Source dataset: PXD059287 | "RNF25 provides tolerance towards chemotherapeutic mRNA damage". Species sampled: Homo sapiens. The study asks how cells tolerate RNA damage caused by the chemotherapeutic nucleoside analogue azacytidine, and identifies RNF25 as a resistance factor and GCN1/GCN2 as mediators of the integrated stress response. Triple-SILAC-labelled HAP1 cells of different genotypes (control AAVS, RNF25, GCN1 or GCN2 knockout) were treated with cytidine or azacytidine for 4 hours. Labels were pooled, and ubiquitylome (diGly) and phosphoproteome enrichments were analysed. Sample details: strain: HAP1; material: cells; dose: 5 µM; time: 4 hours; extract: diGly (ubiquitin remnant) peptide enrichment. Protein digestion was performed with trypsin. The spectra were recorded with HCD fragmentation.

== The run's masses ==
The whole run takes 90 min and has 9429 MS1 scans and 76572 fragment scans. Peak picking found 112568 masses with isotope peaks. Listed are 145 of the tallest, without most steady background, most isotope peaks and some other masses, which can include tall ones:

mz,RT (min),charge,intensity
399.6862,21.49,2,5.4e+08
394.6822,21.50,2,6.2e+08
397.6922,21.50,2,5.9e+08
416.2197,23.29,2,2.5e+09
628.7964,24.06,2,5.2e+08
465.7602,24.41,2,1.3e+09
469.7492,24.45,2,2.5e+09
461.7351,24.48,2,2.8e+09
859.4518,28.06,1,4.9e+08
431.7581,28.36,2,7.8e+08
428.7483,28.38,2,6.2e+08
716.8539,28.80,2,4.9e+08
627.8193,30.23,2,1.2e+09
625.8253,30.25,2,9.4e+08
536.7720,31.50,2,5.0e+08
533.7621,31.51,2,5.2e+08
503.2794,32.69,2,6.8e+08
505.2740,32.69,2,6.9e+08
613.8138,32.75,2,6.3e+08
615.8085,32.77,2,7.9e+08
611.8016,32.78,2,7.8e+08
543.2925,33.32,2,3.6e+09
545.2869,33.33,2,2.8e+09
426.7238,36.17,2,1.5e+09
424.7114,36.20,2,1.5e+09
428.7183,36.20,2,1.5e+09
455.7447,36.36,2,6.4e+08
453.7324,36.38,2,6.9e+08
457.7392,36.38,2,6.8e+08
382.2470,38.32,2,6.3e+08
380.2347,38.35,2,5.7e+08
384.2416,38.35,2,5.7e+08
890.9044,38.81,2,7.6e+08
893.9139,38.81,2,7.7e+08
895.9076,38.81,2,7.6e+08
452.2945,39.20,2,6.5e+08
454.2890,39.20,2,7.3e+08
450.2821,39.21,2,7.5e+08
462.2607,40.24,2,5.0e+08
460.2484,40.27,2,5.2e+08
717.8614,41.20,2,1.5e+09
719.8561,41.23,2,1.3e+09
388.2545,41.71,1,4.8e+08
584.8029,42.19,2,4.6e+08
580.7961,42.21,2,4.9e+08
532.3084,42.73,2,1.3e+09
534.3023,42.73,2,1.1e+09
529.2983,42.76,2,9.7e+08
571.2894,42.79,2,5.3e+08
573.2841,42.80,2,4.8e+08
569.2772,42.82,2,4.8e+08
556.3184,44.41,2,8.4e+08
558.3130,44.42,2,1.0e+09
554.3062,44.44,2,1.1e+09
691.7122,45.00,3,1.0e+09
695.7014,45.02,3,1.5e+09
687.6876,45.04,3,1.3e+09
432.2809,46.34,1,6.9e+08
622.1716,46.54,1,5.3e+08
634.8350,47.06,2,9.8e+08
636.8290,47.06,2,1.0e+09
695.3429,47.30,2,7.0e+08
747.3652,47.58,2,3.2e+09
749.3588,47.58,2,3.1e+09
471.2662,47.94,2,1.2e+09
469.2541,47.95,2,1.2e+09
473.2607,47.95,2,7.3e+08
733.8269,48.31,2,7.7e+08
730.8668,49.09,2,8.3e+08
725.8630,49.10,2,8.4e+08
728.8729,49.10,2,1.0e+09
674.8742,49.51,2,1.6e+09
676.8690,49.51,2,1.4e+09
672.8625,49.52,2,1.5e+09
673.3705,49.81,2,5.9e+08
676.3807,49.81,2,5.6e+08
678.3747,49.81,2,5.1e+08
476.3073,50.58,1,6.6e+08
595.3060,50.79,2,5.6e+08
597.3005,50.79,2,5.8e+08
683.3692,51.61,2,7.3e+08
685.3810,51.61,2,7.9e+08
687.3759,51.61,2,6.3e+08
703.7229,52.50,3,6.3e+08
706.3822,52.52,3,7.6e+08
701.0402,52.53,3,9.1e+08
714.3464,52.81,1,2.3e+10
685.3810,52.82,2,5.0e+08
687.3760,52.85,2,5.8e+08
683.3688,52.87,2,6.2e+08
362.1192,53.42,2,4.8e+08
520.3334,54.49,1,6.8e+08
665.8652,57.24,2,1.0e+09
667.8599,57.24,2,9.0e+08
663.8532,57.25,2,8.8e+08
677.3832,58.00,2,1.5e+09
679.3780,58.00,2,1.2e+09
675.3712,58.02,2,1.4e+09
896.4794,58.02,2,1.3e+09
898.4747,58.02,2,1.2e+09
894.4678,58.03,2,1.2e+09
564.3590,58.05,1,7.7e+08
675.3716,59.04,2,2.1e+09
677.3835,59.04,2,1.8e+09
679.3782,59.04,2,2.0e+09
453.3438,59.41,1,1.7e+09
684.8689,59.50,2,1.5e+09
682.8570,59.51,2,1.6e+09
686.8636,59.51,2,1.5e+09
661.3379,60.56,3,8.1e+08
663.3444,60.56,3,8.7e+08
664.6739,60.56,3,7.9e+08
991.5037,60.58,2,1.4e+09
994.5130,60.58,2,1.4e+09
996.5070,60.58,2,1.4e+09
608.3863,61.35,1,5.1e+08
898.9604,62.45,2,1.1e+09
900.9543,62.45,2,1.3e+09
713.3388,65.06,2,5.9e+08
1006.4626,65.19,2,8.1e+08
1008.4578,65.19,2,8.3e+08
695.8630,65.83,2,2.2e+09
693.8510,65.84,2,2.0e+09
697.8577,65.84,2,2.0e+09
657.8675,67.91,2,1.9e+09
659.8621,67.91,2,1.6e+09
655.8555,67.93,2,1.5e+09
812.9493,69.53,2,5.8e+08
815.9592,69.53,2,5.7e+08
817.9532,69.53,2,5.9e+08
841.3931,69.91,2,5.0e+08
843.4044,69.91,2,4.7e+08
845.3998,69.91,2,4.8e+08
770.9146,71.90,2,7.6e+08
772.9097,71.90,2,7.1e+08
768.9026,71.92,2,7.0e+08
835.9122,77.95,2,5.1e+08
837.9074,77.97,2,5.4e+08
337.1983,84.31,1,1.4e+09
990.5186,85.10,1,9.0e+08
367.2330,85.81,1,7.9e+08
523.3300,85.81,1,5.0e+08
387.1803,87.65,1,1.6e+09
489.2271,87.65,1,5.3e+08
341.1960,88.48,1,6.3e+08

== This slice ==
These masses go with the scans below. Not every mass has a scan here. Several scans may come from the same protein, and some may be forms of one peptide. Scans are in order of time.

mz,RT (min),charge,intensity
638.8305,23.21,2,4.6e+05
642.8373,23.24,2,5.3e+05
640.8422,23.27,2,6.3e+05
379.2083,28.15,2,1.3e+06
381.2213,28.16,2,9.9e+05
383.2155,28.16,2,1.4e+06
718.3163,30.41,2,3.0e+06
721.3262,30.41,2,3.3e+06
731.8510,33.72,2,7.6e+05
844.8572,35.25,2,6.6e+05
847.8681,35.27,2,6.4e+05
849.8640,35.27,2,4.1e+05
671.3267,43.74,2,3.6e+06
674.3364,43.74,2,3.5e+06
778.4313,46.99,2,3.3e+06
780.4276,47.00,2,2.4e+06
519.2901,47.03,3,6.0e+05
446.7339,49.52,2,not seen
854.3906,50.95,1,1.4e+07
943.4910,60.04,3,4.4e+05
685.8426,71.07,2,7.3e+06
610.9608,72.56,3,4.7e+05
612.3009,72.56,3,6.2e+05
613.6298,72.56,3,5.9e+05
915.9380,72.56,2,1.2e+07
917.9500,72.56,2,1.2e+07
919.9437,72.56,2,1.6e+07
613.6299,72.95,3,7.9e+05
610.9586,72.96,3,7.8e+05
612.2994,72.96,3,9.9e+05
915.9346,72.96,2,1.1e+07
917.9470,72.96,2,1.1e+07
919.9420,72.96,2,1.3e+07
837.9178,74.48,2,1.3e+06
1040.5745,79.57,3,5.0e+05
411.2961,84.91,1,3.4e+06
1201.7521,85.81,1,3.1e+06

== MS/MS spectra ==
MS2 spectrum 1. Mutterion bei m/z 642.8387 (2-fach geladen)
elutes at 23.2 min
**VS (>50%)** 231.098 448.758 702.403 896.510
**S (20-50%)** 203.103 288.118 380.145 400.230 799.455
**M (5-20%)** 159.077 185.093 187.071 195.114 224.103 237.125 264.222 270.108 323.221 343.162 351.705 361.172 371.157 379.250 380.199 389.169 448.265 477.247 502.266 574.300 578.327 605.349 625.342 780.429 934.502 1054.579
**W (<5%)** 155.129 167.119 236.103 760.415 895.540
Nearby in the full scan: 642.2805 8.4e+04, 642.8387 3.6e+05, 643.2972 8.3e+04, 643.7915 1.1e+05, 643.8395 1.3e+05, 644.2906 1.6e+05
Putative IDs:
  TEGTPPPPGQPAK(+8) (99%)
Source protein: Probable E3 ubiquitin-protein ligase HECTD4 (HECTD4, Q9Y4D8)
Ion assignments: {"155.129": "y1", "159.077": "internal GT", "167.119": "internal PP-28", "187.071": "internal EG", "195.114": "internal PP", "203.103": "a2", "231.098": "b2", "270.108": "b3-18", "288.118": "b3", "323.221": "y3", "351.705": "y7(2+)", "361.172": "a4", "371.157": "b4-18", "389.169": "b4", "400.230": "y8(2+)", "448.758": "y9(2+)", "477.247": "internal PPPGQ", "574.300": "internal PPPPGQ", "605.349": "y6", "702.403": "y7", "799.455": "y8", "896.510": "y9", "1054.579": "y11"}

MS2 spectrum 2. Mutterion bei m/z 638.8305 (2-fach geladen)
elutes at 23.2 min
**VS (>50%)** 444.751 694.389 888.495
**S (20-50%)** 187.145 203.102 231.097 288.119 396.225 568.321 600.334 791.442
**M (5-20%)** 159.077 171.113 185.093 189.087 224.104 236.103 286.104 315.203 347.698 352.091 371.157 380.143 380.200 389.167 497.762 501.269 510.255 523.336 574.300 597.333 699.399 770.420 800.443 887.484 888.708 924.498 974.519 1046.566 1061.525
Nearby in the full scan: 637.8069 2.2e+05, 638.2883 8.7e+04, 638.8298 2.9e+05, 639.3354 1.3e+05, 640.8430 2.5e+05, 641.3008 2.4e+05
Against scan 1, the neutral mass is about 8.02 Da lighter. The peaks in common include scan 1's b2, b3 and b4. Moved by the same mass, divided by the ion's charge: scan 1's y3 to 315.203, y6 to 597.333, y7 to 694.389, y7(2+) to 347.698, y8 to 791.442.
Putative IDs:
  TEGTPPPPGQPAK (99%)
Source protein: Probable E3 ubiquitin-protein ligase HECTD4 (HECTD4, Q9Y4D8)
Ion assignments: {"159.077": "internal GT", "203.102": "a2", "231.097": "b2", "288.119": "b3", "315.203": "y3", "347.698": "y7(2+)", "371.157": "b4-18", "389.167": "b4", "396.225": "y8(2+)", "444.751": "y9(2+)", "574.300": "internal PPPPGQ", "597.333": "y6", "694.389": "y7", "791.442": "y8", "888.495": "y9", "1046.566": "y11"}

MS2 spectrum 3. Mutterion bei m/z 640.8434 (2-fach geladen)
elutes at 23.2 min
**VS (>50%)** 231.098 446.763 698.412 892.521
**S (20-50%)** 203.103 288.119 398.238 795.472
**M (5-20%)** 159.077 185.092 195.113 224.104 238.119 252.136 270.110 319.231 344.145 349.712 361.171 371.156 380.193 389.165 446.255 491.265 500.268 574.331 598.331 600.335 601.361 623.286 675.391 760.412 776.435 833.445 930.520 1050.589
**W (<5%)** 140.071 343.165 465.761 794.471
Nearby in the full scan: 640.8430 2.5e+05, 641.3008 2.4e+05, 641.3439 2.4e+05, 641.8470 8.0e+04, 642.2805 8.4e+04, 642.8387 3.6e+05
Relative to scan 2, this peptide measures about 4.03 Da heavier. Recurring here: scan 2's b2, b3 and b4. Moved by the same mass, divided by the ion's charge: that scan's y3 to 319.231, y6 to 601.361, y7 to 698.412, y7(2+) to 349.712, y8 to 795.472.
Putative IDs:
  TEGTPPPPGQPAK(+4) (99%)
Source protein: Probable E3 ubiquitin-protein ligase HECTD4 (HECTD4, Q9Y4D8)
Ion assignments: {"159.077": "internal GT", "195.113": "internal PP", "203.103": "a2", "231.098": "b2", "252.136": "internal PPG", "270.110": "b3-18", "288.119": "b3", "319.231": "y3", "349.712": "y7(2+)", "361.171": "a4", "371.156": "b4-18", "380.193": "internal PPGQ", "389.165": "b4", "398.238": "y8(2+)", "446.763": "y9(2+)", "601.361": "y6", "698.412": "y7", "795.472": "y8", "892.521": "y9", "1050.589": "y11"}

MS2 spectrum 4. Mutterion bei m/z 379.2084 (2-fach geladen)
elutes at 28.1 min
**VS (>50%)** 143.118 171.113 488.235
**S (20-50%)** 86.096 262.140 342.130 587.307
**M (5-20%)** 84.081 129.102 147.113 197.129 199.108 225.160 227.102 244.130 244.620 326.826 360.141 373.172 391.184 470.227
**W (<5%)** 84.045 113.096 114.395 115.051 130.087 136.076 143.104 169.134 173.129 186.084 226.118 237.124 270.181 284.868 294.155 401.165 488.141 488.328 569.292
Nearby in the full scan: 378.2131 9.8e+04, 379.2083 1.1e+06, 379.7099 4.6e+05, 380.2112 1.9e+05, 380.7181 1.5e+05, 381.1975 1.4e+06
Putative IDs:
  GLVPEDK (98%)
Source protein: Ubiquitin domain-containing protein UBFD1 (UBFD1, O14562)
Ion assignments: {"84.045": "E-18 immonium", "84.081": "K-17 immonium", "86.096": "L/I immonium", "129.102": "y1-18", "130.087": "y1-17", "143.118": "a2", "147.113": "y1", "169.134": "internal VP-28", "171.113": "b2", "197.129": "internal VP", "199.108": "internal PE-28", "227.102": "internal PE", "244.130": "y2-18", "244.620": "y4(2+)", "262.140": "y2", "270.181": "b3", "294.155": "y5(2+)", "342.130": "internal PED", "373.172": "y3-18", "391.184": "y3", "470.227": "y4-18", "488.235": "y4", "569.292": "y5-18", "587.307": "y5"}

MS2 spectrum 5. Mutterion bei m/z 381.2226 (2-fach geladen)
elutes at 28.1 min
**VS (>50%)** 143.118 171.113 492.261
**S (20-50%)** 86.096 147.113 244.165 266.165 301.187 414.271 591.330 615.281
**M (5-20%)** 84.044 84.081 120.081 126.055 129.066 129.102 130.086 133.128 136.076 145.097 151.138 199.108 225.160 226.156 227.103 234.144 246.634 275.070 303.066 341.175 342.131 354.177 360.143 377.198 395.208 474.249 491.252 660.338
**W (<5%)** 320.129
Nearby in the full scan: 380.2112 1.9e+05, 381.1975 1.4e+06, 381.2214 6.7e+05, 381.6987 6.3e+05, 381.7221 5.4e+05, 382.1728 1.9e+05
Compared with scan 4, this peptide measures about 4.03 Da heavier. Shared peaks include scan 4's b2. Shifted by that mass, divided by the ion's charge: scan 4's y1 to 151.138, y2 to 266.165, y3 to 395.208, y4 to 492.261, y4(2+) to 246.634.
Putative IDs:
  GLVPEDK(+4) (99%)
Source protein: Ubiquitin domain-containing protein UBFD1 (UBFD1, O14562)
Ion assignments: {"84.044": "E-18 immonium", "86.096": "L/I immonium", "133.128": "y1-18", "143.118": "a2", "151.138": "y1", "171.113": "b2", "199.108": "internal PE-28", "227.103": "internal PE", "246.634": "y4(2+)", "266.165": "y2", "342.131": "internal PED", "377.198": "y3-18", "395.208": "y3", "474.249": "y4-18", "492.261": "y4", "591.330": "y5"}

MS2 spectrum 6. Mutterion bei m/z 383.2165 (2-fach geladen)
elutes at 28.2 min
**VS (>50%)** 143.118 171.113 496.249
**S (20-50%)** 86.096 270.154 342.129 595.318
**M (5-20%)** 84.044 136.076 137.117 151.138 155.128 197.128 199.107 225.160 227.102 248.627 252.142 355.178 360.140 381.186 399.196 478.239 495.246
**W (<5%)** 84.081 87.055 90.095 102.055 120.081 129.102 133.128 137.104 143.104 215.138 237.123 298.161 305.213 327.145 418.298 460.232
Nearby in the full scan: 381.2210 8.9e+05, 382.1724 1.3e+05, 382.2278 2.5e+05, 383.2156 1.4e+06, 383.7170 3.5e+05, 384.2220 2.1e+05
Compared with scan 4, this peptide measures about 8.02 Da heavier. Recurring here: scan 4's b2. Shifted by that mass, divided by the ion's charge: that scan's y1 to 155.128, y2 to 270.154, y3 to 399.196, y4 to 496.249, y4(2+) to 248.627.
Putative IDs:
  GLVPEDK(+8) (99%)
Source protein: Ubiquitin domain-containing protein UBFD1 (UBFD1, O14562)
Ion assignments: {"84.044": "E-18 immonium", "86.096": "L/I immonium", "102.055": "E immonium", "137.117": "y1-18", "143.118": "a2", "155.128": "y1", "171.113": "b2", "197.128": "internal VP", "199.107": "internal PE-28", "227.102": "internal PE", "248.627": "y4(2+)", "252.142": "y2-18", "270.154": "y2", "298.161": "y5(2+)", "342.129": "internal PED", "381.186": "y3-18", "399.196": "y3", "478.239": "y4-18", "496.249": "y4", "595.318": "y5"}

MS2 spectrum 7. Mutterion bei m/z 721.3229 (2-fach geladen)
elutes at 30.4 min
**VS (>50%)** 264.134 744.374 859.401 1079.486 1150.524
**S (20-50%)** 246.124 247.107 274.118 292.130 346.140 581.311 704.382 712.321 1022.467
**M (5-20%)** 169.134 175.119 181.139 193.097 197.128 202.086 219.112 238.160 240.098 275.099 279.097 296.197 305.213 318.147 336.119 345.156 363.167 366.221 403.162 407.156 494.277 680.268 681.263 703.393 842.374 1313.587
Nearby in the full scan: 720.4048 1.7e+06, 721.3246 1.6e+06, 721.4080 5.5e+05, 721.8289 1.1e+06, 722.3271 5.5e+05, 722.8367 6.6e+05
Putative IDs:
  QYAGYDYSQQGR(+6) (99%)
Source protein: Protein YIPF5 (YIPF5, Q969M3)
Ion assignments: {"181.139": "y1", "238.160": "y2", "264.134": "a2", "274.118": "b2-18", "279.097": "internal YD", "292.130": "b2", "336.119": "internal GYD", "345.156": "b3-18", "346.140": "b3-17", "363.167": "b3", "366.221": "y3", "403.162": "b4-17", "407.156": "internal AGYD", "494.277": "y4", "581.311": "y5", "680.268": "b6-18", "712.321": "p-18(2+)", "744.374": "y6", "842.374": "y7-17", "859.401": "y7", "1022.467": "y8", "1079.486": "y9", "1150.524": "y10", "1313.587": "y11"}

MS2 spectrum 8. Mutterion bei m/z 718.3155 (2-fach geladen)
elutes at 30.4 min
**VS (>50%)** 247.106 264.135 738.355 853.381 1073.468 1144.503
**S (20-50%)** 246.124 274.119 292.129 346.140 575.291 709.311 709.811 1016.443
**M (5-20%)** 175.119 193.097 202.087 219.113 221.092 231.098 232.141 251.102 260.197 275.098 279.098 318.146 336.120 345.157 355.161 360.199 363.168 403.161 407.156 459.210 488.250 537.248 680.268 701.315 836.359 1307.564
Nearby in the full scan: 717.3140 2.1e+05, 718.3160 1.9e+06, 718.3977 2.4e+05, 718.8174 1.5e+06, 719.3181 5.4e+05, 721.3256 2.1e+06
Against scan 7, this peptide measures about 6.01 Da lighter. Recurring here: scan 7's b2 and b3. Shifted by that mass: that scan's y1 to 175.119, y2 to 232.141, y3 to 360.199, y5 to 575.291, y6 to 738.355.
Putative IDs:
  QYAGYDYSQQGR (99%)
Source protein: Protein YIPF5 (YIPF5, Q969M3)
Ion assignments: {"175.119": "y1", "193.097": "internal GY-28", "221.092": "internal GY", "232.141": "y2", "251.102": "internal YS", "264.135": "a2", "274.119": "b2-18", "279.098": "internal YD", "292.129": "b2", "336.120": "internal GYD", "345.157": "b3-18", "346.140": "b3-17", "360.199": "y3", "363.168": "b3", "403.161": "b4-17", "407.156": "internal AGYD", "575.291": "y5", "680.268": "b6-18", "709.311": "p-18(2+)", "709.811": "p-18(2+)+i", "738.355": "y6", "836.359": "y7-17", "853.381": "y7", "1016.443": "y8", "1073.468": "y9", "1144.503": "y10", "1307.564": "y11"}

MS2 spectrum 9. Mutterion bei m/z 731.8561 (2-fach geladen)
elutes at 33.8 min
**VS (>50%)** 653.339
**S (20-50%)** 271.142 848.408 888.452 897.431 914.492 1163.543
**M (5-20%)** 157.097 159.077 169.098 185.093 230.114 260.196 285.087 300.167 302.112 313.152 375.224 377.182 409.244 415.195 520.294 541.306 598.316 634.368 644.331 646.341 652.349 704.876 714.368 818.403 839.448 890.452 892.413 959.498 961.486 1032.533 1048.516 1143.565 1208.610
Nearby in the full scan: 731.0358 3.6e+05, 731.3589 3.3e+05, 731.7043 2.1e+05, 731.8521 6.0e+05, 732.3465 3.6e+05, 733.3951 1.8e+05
Putative IDs:
  GK(gg)DSLSDDGVDLK (99%)
Source protein: Tyrosine-protein kinase Lyn (LYN, P07948)
Ion assignments: {"260.196": "y2", "300.167": "b2", "375.224": "y3", "415.195": "b3", "646.341": "y6", "848.408": "y8", "961.486": "y9", "1048.516": "y10", "1163.543": "y11"}

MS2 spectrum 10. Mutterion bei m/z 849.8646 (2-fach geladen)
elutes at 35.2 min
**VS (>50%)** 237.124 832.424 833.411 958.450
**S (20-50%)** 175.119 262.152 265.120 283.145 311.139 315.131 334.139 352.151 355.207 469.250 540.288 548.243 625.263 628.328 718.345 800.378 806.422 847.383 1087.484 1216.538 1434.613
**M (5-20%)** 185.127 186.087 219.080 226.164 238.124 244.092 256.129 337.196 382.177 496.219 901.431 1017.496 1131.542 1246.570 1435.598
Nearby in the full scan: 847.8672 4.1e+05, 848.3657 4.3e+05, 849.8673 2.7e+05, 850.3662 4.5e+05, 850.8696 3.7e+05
Putative IDs:
  TYSMEEGTGDSENLR(+10) (99%)
Source protein: Xylosyl- and glucuronyltransferase LARGE1 (LARGE1, O95461)
Ion assignments: {"185.127": "y1", "237.124": "a2", "265.120": "b2", "334.139": "b3-18", "352.151": "b3", "628.328": "y5", "800.378": "y7", "901.431": "y8", "958.450": "y9", "1087.484": "y10", "1216.538": "y11", "1434.613": "y13"}

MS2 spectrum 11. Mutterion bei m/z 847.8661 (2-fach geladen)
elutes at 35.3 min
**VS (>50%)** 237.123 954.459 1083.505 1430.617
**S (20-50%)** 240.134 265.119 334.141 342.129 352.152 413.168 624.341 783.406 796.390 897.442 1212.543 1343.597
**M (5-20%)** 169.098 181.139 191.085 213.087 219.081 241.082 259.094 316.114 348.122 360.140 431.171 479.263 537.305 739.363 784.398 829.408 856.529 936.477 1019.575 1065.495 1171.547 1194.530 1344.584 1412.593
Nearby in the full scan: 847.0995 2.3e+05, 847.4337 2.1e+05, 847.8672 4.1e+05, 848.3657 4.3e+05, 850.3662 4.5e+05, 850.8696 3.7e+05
Against scan 10, the neutral mass is about 4.00 Da lighter. Recurring here: scan 10's b2 and b3. Moved by the same mass: that scan's y5 to 624.341, y7 to 796.390, y8 to 897.442, y9 to 954.459, y10 to 1083.505.
Putative IDs:
  TYSMEEGTGDSENLR(+6) (99%)
Source protein: Xylosyl- and glucuronyltransferase LARGE1 (LARGE1, O95461)
Ion assignments: {"181.139": "y1", "191.085": "internal SM-28", "219.081": "internal SM", "237.123": "a2", "241.082": "internal EE-18", "259.094": "internal EE", "265.119": "b2", "316.114": "internal EEG", "334.141": "b3-18", "348.122": "internal SME", "352.152": "b3", "537.305": "y4", "624.341": "y5", "739.363": "y6", "796.390": "y7", "897.442": "y8", "954.459": "y9", "1065.495": "y10-18", "1083.505": "y10", "1194.530": "y11-18", "1212.543": "y11", "1343.597": "y12", "1412.593": "y13-18", "1430.617": "y13"}

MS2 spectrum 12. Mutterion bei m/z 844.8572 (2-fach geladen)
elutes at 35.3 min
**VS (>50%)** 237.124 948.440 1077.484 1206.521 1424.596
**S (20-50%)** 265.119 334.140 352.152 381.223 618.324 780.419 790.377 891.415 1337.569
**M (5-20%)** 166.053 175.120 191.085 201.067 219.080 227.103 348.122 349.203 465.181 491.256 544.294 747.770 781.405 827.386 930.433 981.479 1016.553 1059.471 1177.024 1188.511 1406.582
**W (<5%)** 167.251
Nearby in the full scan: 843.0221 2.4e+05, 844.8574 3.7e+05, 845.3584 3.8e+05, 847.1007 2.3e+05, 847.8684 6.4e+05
Relative to scan 11, this peptide measures about 6.02 Da lighter. Recurring here: scan 11's b2 and b3. Shifted by that mass: scan 11's y1 to 175.120, y5 to 618.324, y7 to 790.377, y8 to 891.415, y9 to 948.440.
Putative IDs:
  TYSMEEGTGDSENLR (99%)
Source protein: Xylosyl- and glucuronyltransferase LARGE1 (LARGE1, O95461)
Ion assignments: {"175.120": "y1", "191.085": "internal SM-28", "219.080": "internal SM", "237.124": "a2", "265.119": "b2", "334.140": "b3-18", "348.122": "internal SME", "352.152": "b3", "465.181": "b4-18", "618.324": "y5", "790.377": "y7", "891.415": "y8", "930.433": "y9-18", "948.440": "y9", "1059.471": "y10-18", "1077.484": "y10", "1188.511": "y11-18", "1206.521": "y11", "1337.569": "y12", "1406.582": "y13-18", "1424.596": "y13"}

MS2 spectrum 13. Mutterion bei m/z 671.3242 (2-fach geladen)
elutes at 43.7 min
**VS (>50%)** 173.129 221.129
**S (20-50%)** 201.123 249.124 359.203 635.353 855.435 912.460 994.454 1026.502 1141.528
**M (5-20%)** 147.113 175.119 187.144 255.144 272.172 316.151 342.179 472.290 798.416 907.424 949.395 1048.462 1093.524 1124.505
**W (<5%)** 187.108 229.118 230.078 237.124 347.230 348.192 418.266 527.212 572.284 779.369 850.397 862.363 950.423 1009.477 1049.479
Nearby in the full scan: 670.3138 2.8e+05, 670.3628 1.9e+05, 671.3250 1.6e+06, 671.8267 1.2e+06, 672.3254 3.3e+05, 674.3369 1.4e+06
Putative IDs:
  SLDNGGYYISPR (99%)
Source protein: Tyrosine-protein kinase Lyn (LYN, P07948)
Ion assignments: {"173.129": "a2", "175.119": "y1", "201.123": "b2", "229.118": "internal LD", "230.078": "internal DN", "255.144": "y2-17", "272.172": "y2", "316.151": "b3", "342.179": "y3-17", "359.203": "y3", "472.290": "y4", "527.212": "b6-17", "635.353": "y5", "798.416": "y6", "855.435": "y7", "912.460": "y8", "1009.477": "y9-17", "1026.502": "y9", "1124.505": "y10-17", "1141.528": "y10"}

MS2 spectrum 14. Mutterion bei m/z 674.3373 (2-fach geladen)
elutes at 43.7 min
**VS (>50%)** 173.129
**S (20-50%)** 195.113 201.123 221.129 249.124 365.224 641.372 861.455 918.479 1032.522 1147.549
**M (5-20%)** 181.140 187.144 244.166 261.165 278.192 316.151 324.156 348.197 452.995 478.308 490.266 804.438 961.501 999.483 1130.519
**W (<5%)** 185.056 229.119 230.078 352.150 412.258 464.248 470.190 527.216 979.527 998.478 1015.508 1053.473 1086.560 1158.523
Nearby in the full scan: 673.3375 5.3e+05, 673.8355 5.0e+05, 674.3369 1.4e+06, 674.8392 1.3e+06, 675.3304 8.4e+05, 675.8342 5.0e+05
Relative to scan 13, the neutral mass is about 6.03 Da heavier. Shared peaks include that scan's b2 and b3. Moved by the same mass: that scan's y1 to 181.140, y2 to 278.192, y3 to 365.224, y4 to 478.308, y5 to 641.372.
Putative IDs:
  SLDNGGYYISPR(+6) (99%)
Source protein: Tyrosine-protein kinase Lyn (LYN, P07948)
Ion assignments: {"173.129": "a2", "181.140": "y1", "201.123": "b2", "229.119": "internal LD", "230.078": "internal DN", "261.165": "y2-17", "278.192": "y2", "316.151": "b3", "348.197": "y3-17", "365.224": "y3", "470.190": "b5-17", "478.308": "y4", "641.372": "y5", "804.438": "y6", "861.455": "y7", "918.479": "y8", "1032.522": "y9", "1130.519": "y10-17", "1147.549": "y10"}

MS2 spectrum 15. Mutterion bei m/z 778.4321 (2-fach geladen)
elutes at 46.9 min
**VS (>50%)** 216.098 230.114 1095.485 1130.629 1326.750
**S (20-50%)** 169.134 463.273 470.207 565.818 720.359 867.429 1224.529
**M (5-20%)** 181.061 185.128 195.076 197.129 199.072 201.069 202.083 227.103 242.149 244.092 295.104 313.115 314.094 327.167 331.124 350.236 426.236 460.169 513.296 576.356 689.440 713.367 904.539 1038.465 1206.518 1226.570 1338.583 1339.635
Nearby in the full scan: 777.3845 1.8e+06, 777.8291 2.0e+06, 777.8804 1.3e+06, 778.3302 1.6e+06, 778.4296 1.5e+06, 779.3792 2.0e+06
Putative IDs:
  TQPVPESQLLPGQR(+6) (99%)
Source protein: a variant or close relative of Tyrosine-protein kinase Lyn (LYN, P07948)
Ion assignments: {"169.134": "internal PV-28", "197.129": "internal PV", "216.098": "internal SQ", "227.103": "internal PE", "230.114": "b2", "242.149": "internal QL", "327.167": "b3", "426.236": "b4", "463.273": "y4", "565.818": "y10(2+)", "576.356": "y5", "689.440": "y6", "867.429": "b8", "904.539": "y8", "1130.629": "y10", "1326.750": "y12"}

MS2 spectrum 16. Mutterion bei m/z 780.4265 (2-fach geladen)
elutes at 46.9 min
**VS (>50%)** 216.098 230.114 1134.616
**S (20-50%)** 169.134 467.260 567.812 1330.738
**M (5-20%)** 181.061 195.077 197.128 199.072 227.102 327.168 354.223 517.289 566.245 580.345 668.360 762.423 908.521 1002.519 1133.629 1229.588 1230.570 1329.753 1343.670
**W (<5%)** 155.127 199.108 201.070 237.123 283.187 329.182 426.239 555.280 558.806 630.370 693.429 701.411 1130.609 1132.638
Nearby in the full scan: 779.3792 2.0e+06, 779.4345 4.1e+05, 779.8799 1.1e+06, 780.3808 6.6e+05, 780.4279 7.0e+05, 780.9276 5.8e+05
Against scan 15, this peptide measures about 3.99 Da heavier. Recurring here: scan 15's b2, b3 and b4. Shifted by that mass: scan 15's y4 to 467.260, y5 to 580.345, y6 to 693.429, y8 to 908.521, y10 to 1134.616.
Putative IDs:
  TQPVPESQLLPGQR(+10) (99%)
Source protein: a variant or close relative of Tyrosine-protein kinase Lyn (LYN, P07948)
Ion assignments: {"169.134": "internal PV-28", "197.128": "internal PV", "199.108": "internal PE-28", "216.098": "internal SQ", "227.102": "internal PE", "230.114": "b2", "327.168": "b3", "329.182": "internal SQL", "426.239": "b4", "467.260": "y4", "555.280": "internal PESQL", "558.806": "y10-18(2+)", "567.812": "y10(2+)", "580.345": "y5", "668.360": "internal PESQLL", "693.429": "y6", "908.521": "y8", "1134.616": "y10", "1330.738": "y12"}

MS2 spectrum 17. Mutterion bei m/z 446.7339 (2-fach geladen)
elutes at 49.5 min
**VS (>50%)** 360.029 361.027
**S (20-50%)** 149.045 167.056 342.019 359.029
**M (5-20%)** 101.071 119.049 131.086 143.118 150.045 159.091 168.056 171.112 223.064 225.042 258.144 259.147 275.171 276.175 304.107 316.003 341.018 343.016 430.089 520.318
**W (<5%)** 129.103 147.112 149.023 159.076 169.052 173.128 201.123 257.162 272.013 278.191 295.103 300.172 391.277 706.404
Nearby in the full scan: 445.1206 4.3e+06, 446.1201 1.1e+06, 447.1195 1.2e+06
Putative IDs:
  DAWEIPR(+6) (75%)
Source protein: Tyrosine-protein kinase Lyn (LYN, P07948) (or a close relative), if the peptide is right
Ion assignments: {"159.076": "a2", "159.091": "W immonium", "278.191": "y2", "391.277": "y3", "520.318": "y4", "706.404": "y5"}

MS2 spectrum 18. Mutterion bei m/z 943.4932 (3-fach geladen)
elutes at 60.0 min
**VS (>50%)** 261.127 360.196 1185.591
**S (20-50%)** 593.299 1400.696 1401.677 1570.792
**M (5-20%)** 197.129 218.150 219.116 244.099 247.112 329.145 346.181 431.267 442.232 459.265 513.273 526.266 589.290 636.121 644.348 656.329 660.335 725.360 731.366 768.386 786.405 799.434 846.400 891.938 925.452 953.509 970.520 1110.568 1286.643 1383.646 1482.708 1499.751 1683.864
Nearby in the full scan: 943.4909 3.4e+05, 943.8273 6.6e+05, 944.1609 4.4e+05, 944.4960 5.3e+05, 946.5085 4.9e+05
Putative IDs:
  IM(ox)VVGSTINDVLAVNTPK(gg)DAAQQDAK (99%)
Source protein: Ubiquitin domain-containing protein UBFD1 (UBFD1, O14562)
Ion assignments: {"197.129": "b2-64", "218.150": "y2", "219.116": "internal M(ox)V-28", "247.112": "internal M(ox)V", "261.127": "b2", "329.145": "internal NDV", "346.181": "internal M(ox)VV", "360.196": "b3", "431.267": "a4", "442.232": "internal INDV", "459.265": "b4", "526.266": "internal PK(gg)DA", "589.290": "y5", "593.299": "y10(2+)", "660.335": "y6", "725.360": "internal PK(gg)DAAQ", "731.366": "y7", "799.434": "b8-18", "846.400": "y8", "1185.591": "y10", "1286.643": "y11", "1383.646": "y12-17", "1400.696": "y12", "1482.708": "y13-17", "1499.751": "y13", "1570.792": "y14", "1683.864": "y15"}

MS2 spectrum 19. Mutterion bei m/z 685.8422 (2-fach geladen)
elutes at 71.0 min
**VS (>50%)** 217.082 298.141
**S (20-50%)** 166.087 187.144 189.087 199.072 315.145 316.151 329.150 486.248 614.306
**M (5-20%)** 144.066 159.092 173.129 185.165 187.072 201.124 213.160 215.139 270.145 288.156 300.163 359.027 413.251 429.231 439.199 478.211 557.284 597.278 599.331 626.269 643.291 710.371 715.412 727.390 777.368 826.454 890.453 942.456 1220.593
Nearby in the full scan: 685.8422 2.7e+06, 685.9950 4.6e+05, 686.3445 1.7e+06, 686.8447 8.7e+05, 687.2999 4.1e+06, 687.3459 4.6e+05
Putative IDs:
  DTVLGK(gg)WQYF (99%)
Source protein: Ubiquitin domain-containing protein UBFD1 (UBFD1, O14562)
Ion assignments: {"159.092": "W immonium", "166.087": "y1", "173.129": "internal TV-28", "185.165": "internal VL-28", "189.087": "a2", "199.072": "b2-18", "201.124": "internal TV", "213.160": "internal VL", "217.082": "b2", "288.156": "a3", "298.141": "b3-18", "315.145": "internal WQ", "316.151": "b3", "329.150": "y2", "413.251": "internal LGK(gg)", "429.231": "b4", "439.199": "y3-18", "478.211": "internal WQY", "486.248": "b5", "557.284": "internal K(gg)WQ", "599.331": "internal LGK(gg)W", "614.306": "internal GK(gg)WQ", "626.269": "y4-17", "643.291": "y4", "710.371": "b6-18", "942.456": "y6"}

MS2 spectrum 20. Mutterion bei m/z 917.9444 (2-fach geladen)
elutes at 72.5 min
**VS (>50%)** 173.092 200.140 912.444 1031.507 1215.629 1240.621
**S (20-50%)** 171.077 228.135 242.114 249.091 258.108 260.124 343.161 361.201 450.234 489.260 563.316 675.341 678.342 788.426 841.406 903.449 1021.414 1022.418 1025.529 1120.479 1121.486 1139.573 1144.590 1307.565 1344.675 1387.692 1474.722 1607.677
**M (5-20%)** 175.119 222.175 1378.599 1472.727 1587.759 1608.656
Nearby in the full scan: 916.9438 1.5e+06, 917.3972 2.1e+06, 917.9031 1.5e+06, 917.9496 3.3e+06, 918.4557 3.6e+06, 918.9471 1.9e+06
Putative IDs:
  TASTSFTNIAYDLC[+125.0477]AK[+4.0251] (90%)
Source protein: Heparan sulfate 2-O-sulfotransferase 1 (HS2ST1, Q7LGA3)
Ion assignments: {"173.092": "b2", "200.140": "internal NI-28", "222.175": "y2", "228.135": "internal NI", "242.114": "b3-18", "260.124": "b3", "343.161": "b4-18", "450.234": "y3", "563.316": "y4", "678.342": "y5", "841.406": "y6", "912.444": "y7", "1025.529": "y8", "1139.573": "y9", "1240.621": "y10", "1387.692": "y11", "1474.722": "y12"}

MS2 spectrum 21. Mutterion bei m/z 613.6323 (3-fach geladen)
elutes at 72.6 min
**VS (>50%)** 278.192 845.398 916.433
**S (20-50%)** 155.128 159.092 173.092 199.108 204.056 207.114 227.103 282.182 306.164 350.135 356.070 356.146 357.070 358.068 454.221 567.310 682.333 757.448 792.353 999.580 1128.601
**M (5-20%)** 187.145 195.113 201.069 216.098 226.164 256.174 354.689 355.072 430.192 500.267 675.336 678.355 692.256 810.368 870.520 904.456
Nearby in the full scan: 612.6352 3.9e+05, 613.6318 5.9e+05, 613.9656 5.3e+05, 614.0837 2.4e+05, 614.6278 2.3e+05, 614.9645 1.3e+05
Against scan 20, the neutral mass is about 4.00 Da heavier. The peaks in common include that scan's b2. Moved by the same mass: scan 20's y4 to 567.310, y5 to 682.333, y6 to 845.398, y7 to 916.433.
Putative IDs:
  TASTSFTNIAYDLC[+125.0477]AK[+8.0142] (90%)
Source protein: Heparan sulfate 2-O-sulfotransferase 1 (HS2ST1, Q7LGA3)
Ion assignments: {"155.128": "y1", "173.092": "b2", "226.164": "y2", "350.135": "internal AYD", "430.192": "b5-18", "454.221": "y3", "567.310": "y4", "682.333": "y5", "792.353": "b8-18", "810.368": "b8", "845.398": "y6", "916.433": "y7"}

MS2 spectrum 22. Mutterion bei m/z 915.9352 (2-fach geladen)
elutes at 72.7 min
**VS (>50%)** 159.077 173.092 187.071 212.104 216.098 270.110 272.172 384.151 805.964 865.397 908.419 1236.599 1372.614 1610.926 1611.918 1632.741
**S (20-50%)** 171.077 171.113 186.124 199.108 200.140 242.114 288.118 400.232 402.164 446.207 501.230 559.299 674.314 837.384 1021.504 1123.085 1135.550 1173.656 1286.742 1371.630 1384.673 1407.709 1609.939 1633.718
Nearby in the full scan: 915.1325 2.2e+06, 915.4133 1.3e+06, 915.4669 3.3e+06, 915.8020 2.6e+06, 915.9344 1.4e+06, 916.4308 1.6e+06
Compared with scan 20, the neutral mass is about 4.02 Da lighter. Shared peaks include that scan's b2. Moved by the same mass: that scan's y3 to 446.207, y4 to 559.299, y5 to 674.314, y6 to 837.384, y7 to 908.419.
Putative IDs:
  TASTSFTNIAYDLC[+125.0477]AK (90%)
Source protein: Heparan sulfate 2-O-sulfotransferase 1 (HS2ST1, Q7LGA3)
Ion assignments: {"173.092": "b2", "200.140": "y2-18", "242.114": "b3-18", "446.207": "y3", "559.299": "y4", "674.314": "y5", "837.384": "y6", "908.419": "y7", "1021.504": "y8", "1135.550": "y9", "1236.599": "y10"}

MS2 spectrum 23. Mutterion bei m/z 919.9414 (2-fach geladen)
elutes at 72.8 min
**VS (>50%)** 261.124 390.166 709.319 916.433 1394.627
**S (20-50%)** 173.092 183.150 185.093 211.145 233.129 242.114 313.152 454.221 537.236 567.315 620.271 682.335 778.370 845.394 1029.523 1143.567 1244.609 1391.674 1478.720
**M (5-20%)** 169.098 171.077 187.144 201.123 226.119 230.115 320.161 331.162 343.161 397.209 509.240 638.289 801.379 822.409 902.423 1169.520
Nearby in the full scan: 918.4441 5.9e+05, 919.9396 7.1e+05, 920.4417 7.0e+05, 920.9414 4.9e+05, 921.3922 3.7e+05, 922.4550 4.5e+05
Same neutral mass as scan 21, at another charge and at about the same time. The peaks in common include scan 21's b2, y3, y4, y5, y6 and y7.
Putative IDs:
  TASTSFTNIAYDLC[+125.0477]AK[+8.0142] (90%)
Source protein: Heparan sulfate 2-O-sulfotransferase 1 (HS2ST1, Q7LGA3)
Ion assignments: {"173.092": "b2", "242.114": "b3-18", "343.161": "b4-18", "454.221": "y3", "567.315": "y4", "682.335": "y5", "845.394": "y6", "916.433": "y7", "1029.523": "y8", "1143.567": "y9", "1244.609": "y10", "1391.674": "y11", "1478.720": "y12"}

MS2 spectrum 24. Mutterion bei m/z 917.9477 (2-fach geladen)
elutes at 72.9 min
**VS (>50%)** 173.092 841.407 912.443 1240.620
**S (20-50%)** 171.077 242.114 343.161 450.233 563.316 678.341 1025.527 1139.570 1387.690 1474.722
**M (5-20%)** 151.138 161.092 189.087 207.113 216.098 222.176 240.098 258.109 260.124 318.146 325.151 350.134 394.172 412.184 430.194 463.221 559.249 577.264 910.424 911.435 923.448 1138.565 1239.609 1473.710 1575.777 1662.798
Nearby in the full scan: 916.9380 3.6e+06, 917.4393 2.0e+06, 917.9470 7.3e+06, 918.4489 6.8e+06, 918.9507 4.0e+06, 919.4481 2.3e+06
The same precursor as scan 20 and at about the same time. The peaks in common include scan 20's y5, y6, y7, y8, y9, y10, y11 and y12.
Putative IDs:
  TASTSFTNIAYDLC[+125.0477]AK[+4.0251] (90%)
Source protein: Heparan sulfate 2-O-sulfotransferase 1 (HS2ST1, Q7LGA3)
Ion assignments: {"151.138": "y1", "161.092": "internal ST-28", "171.077": "internal ST-18", "173.092": "b2", "189.087": "internal ST", "216.098": "internal TN", "222.176": "y2", "242.114": "b3-18", "260.124": "b3", "343.161": "b4-18", "350.134": "internal AYD", "430.194": "b5-18", "450.233": "y3", "463.221": "internal IAYD", "563.316": "y4", "577.264": "b6-18", "678.341": "y5", "841.407": "y6", "912.443": "y7", "923.448": "b9", "1025.527": "y8", "1139.570": "y9", "1240.620": "y10", "1387.690": "y11", "1474.722": "y12", "1575.777": "y13", "1662.798": "y14"}

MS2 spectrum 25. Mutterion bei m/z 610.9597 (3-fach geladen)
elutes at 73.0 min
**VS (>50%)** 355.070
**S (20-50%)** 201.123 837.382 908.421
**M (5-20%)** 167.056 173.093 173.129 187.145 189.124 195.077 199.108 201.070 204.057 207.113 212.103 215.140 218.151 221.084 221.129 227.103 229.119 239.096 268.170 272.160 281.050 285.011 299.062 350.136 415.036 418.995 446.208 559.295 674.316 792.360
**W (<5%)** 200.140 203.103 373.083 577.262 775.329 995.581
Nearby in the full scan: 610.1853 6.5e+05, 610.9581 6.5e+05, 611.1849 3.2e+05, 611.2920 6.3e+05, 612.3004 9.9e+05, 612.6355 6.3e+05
Same neutral mass as scan 22, at another charge and at about the same time. The peaks in common include scan 22's b2, y3, y4, y5, y6 and y7.
Putative IDs:
  TASTSFTNIAYDLC[+125.0477]AK (90%)
Source protein: Heparan sulfate 2-O-sulfotransferase 1 (HS2ST1, Q7LGA3)
Ion assignments: {"173.093": "b2", "200.140": "y2-18", "201.123": "y2-17", "218.151": "y2", "350.136": "internal AYD", "446.208": "y3", "559.295": "y4", "577.262": "b6-18", "674.316": "y5", "792.360": "b8-18", "837.382": "y6", "908.421": "y7"}

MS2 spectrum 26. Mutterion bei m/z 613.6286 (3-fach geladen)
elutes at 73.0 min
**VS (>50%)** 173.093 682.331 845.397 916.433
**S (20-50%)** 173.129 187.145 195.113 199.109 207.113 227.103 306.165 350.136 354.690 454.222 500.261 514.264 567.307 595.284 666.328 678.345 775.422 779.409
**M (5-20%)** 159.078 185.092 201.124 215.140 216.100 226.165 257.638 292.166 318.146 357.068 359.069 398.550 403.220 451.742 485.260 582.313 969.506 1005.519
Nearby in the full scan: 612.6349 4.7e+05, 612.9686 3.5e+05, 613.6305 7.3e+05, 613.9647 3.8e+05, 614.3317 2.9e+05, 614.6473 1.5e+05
Same neutral mass as scan 23, at another charge and at about the same time. Recurring here: that scan's b2, y3, y4, y5, y6 and y7.
Putative IDs:
  TASTSFTNIAYDLC[+125.0477]AK[+8.0142] (90%)
Source protein: Heparan sulfate 2-O-sulfotransferase 1 (HS2ST1, Q7LGA3)
Ion assignments: {"173.093": "b2", "226.165": "y2", "350.136": "internal AYD", "454.222": "y3", "567.307": "y4", "682.331": "y5", "845.397": "y6", "916.433": "y7"}

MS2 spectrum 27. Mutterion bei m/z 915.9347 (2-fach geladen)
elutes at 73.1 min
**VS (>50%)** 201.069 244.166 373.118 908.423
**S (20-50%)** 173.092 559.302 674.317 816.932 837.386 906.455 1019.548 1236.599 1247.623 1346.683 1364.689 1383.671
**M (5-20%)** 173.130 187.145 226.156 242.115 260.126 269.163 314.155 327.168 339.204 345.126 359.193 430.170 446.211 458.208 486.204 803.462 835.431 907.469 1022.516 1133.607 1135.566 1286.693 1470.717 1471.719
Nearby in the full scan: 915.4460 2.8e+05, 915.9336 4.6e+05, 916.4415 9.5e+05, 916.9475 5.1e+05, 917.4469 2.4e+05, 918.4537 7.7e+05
Same precursor as scan 22 and at about the same time. The peaks in common include that scan's b2, y3, y4, y5, y6, y7, y9 and y10.
Putative IDs:
  TASTSFTNIAYDLC[+125.0477]AK (90%)
Source protein: Heparan sulfate 2-O-sulfotransferase 1 (HS2ST1, Q7LGA3)
Ion assignments: {"173.092": "b2", "242.115": "b3-18", "260.126": "b3", "446.211": "y3", "559.302": "y4", "674.317": "y5", "837.386": "y6", "908.423": "y7", "1135.566": "y9", "1236.599": "y10", "1383.671": "y11", "1470.717": "y12", "1471.719": "y12+i"}

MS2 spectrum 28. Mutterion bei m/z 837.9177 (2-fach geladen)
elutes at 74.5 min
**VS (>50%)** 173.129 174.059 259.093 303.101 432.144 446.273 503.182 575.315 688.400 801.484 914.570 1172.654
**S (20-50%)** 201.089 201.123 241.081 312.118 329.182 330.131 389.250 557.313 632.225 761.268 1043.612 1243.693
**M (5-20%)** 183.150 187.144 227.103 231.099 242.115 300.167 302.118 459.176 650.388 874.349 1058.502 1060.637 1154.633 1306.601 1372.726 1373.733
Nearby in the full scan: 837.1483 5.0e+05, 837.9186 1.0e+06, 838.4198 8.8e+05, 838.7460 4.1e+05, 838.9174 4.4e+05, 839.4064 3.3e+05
Putative IDs:
  (ac)-MEEAEELLLEGK(gg)K (99%)
Source protein: Zinc finger protein 408 (ZNF408, Q9H9D4)
Ion assignments: {"174.059": "b1", "201.089": "internal EA", "231.099": "internal EE-28", "241.081": "internal EE-18", "259.093": "internal EE", "300.167": "internal GK(gg)", "303.101": "b2", "312.118": "internal EEA-18", "330.131": "internal EEA", "389.250": "y2", "432.144": "b3", "446.273": "y3", "459.176": "internal EEAE", "503.182": "b4", "575.315": "y4", "632.225": "b5", "688.400": "y5", "761.268": "b6", "801.484": "y6", "874.349": "b7", "914.570": "y7", "1043.612": "y8", "1172.654": "y9", "1243.693": "y10", "1372.726": "y11", "1373.733": "y11+i"}

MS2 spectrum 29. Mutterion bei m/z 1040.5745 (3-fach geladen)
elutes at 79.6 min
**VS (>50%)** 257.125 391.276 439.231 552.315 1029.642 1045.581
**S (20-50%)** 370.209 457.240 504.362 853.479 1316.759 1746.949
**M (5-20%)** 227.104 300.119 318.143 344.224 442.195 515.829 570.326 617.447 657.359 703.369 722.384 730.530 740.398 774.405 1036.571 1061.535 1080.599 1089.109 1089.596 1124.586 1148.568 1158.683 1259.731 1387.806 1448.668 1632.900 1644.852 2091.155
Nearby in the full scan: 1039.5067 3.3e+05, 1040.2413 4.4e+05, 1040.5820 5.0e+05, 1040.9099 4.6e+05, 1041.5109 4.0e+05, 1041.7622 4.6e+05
Putative IDs: unassigned

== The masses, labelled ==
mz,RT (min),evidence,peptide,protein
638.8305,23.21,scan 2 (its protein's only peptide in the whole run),TEGTPPPPGQPAK,HECTD4 (rests on one peptide)
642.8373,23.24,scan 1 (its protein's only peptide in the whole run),TEGTPPPPGQPAK(+8),HECTD4 (rests on one peptide)
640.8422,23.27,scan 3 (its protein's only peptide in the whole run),TEGTPPPPGQPAK(+4),HECTD4 (rests on one peptide)
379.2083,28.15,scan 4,GLVPEDK,UBFD1
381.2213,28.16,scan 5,GLVPEDK(+4),UBFD1
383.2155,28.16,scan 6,GLVPEDK(+8),UBFD1
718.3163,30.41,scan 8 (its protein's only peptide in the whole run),QYAGYDYSQQGR,YIPF5 (rests on one peptide)
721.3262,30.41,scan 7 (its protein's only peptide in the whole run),QYAGYDYSQQGR(+6),YIPF5 (rests on one peptide)
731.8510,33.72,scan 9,GK(gg)DSLSDDGVDLK,LYN
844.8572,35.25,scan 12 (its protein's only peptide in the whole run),TYSMEEGTGDSENLR,LARGE1 (rests on one peptide)
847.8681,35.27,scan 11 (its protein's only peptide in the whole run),TYSMEEGTGDSENLR(+6),LARGE1 (rests on one peptide)
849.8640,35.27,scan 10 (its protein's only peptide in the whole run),TYSMEEGTGDSENLR(+10),LARGE1 (rests on one peptide)
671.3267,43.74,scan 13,SLDNGGYYISPR,LYN
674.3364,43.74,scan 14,SLDNGGYYISPR(+6),LYN
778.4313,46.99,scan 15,TQPVPESQLLPGQR(+6),a variant or close relative of LYN
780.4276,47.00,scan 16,TQPVPESQLLPGQR(+10),a variant or close relative of LYN
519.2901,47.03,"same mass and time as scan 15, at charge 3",TQPVPESQLLPGQR(+6),a variant or close relative of LYN
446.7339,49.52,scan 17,DAWEIPR(+6) (uncertain),"LYN (or a close relative), if the peptide is right"
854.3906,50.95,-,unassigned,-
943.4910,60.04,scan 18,IM(ox)VVGSTINDVLAVNTPK(gg)DAAQQDAK,UBFD1
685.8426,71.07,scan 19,DTVLGK(gg)WQYF,UBFD1
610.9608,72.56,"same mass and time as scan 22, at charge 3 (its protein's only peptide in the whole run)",TASTSFTNIAYDLC[+125.0477]AK,HS2ST1 (rests on one peptide)
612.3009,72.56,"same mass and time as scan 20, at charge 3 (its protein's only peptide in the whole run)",TASTSFTNIAYDLC[+125.0477]AK[+4.0251],HS2ST1 (rests on one peptide)
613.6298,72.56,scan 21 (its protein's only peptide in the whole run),TASTSFTNIAYDLC[+125.0477]AK[+8.0142],HS2ST1 (rests on one peptide)
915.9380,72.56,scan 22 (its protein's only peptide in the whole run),TASTSFTNIAYDLC[+125.0477]AK,HS2ST1 (rests on one peptide)
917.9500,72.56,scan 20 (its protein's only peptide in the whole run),TASTSFTNIAYDLC[+125.0477]AK[+4.0251],HS2ST1 (rests on one peptide)
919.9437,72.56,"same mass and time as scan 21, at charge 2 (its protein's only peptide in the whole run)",TASTSFTNIAYDLC[+125.0477]AK[+8.0142],HS2ST1 (rests on one peptide)
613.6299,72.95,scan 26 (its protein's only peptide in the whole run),TASTSFTNIAYDLC[+125.0477]AK[+8.0142],HS2ST1 (rests on one peptide)
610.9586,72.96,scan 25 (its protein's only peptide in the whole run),TASTSFTNIAYDLC[+125.0477]AK,HS2ST1 (rests on one peptide)
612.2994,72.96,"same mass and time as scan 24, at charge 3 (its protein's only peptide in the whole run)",TASTSFTNIAYDLC[+125.0477]AK[+4.0251],HS2ST1 (rests on one peptide)
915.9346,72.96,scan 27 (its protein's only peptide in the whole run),TASTSFTNIAYDLC[+125.0477]AK,HS2ST1 (rests on one peptide)
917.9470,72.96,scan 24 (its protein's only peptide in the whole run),TASTSFTNIAYDLC[+125.0477]AK[+4.0251],HS2ST1 (rests on one peptide)
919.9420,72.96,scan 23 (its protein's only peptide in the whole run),TASTSFTNIAYDLC[+125.0477]AK[+8.0142],HS2ST1 (rests on one peptide)
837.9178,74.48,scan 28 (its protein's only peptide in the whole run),(ac)-MEEAEELLLEGK(gg)K,ZNF408 (rests on one peptide)
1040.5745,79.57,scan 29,unassigned,-
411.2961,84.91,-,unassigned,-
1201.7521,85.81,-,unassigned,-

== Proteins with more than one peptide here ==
- Scans 4, 5, 6, 18 and 19: 3 peptides of Ubiquitin domain-containing protein UBFD1 (UBFD1, O14562). These scans cover residues 131-137, 150-175 and 300-309 of its 309 residues.
- Scans 9, 13, 14, 15 and 16: 3 peptides of Tyrosine-protein kinase Lyn (LYN, P07948) or of its close relatives. Scan 17 may belong here too.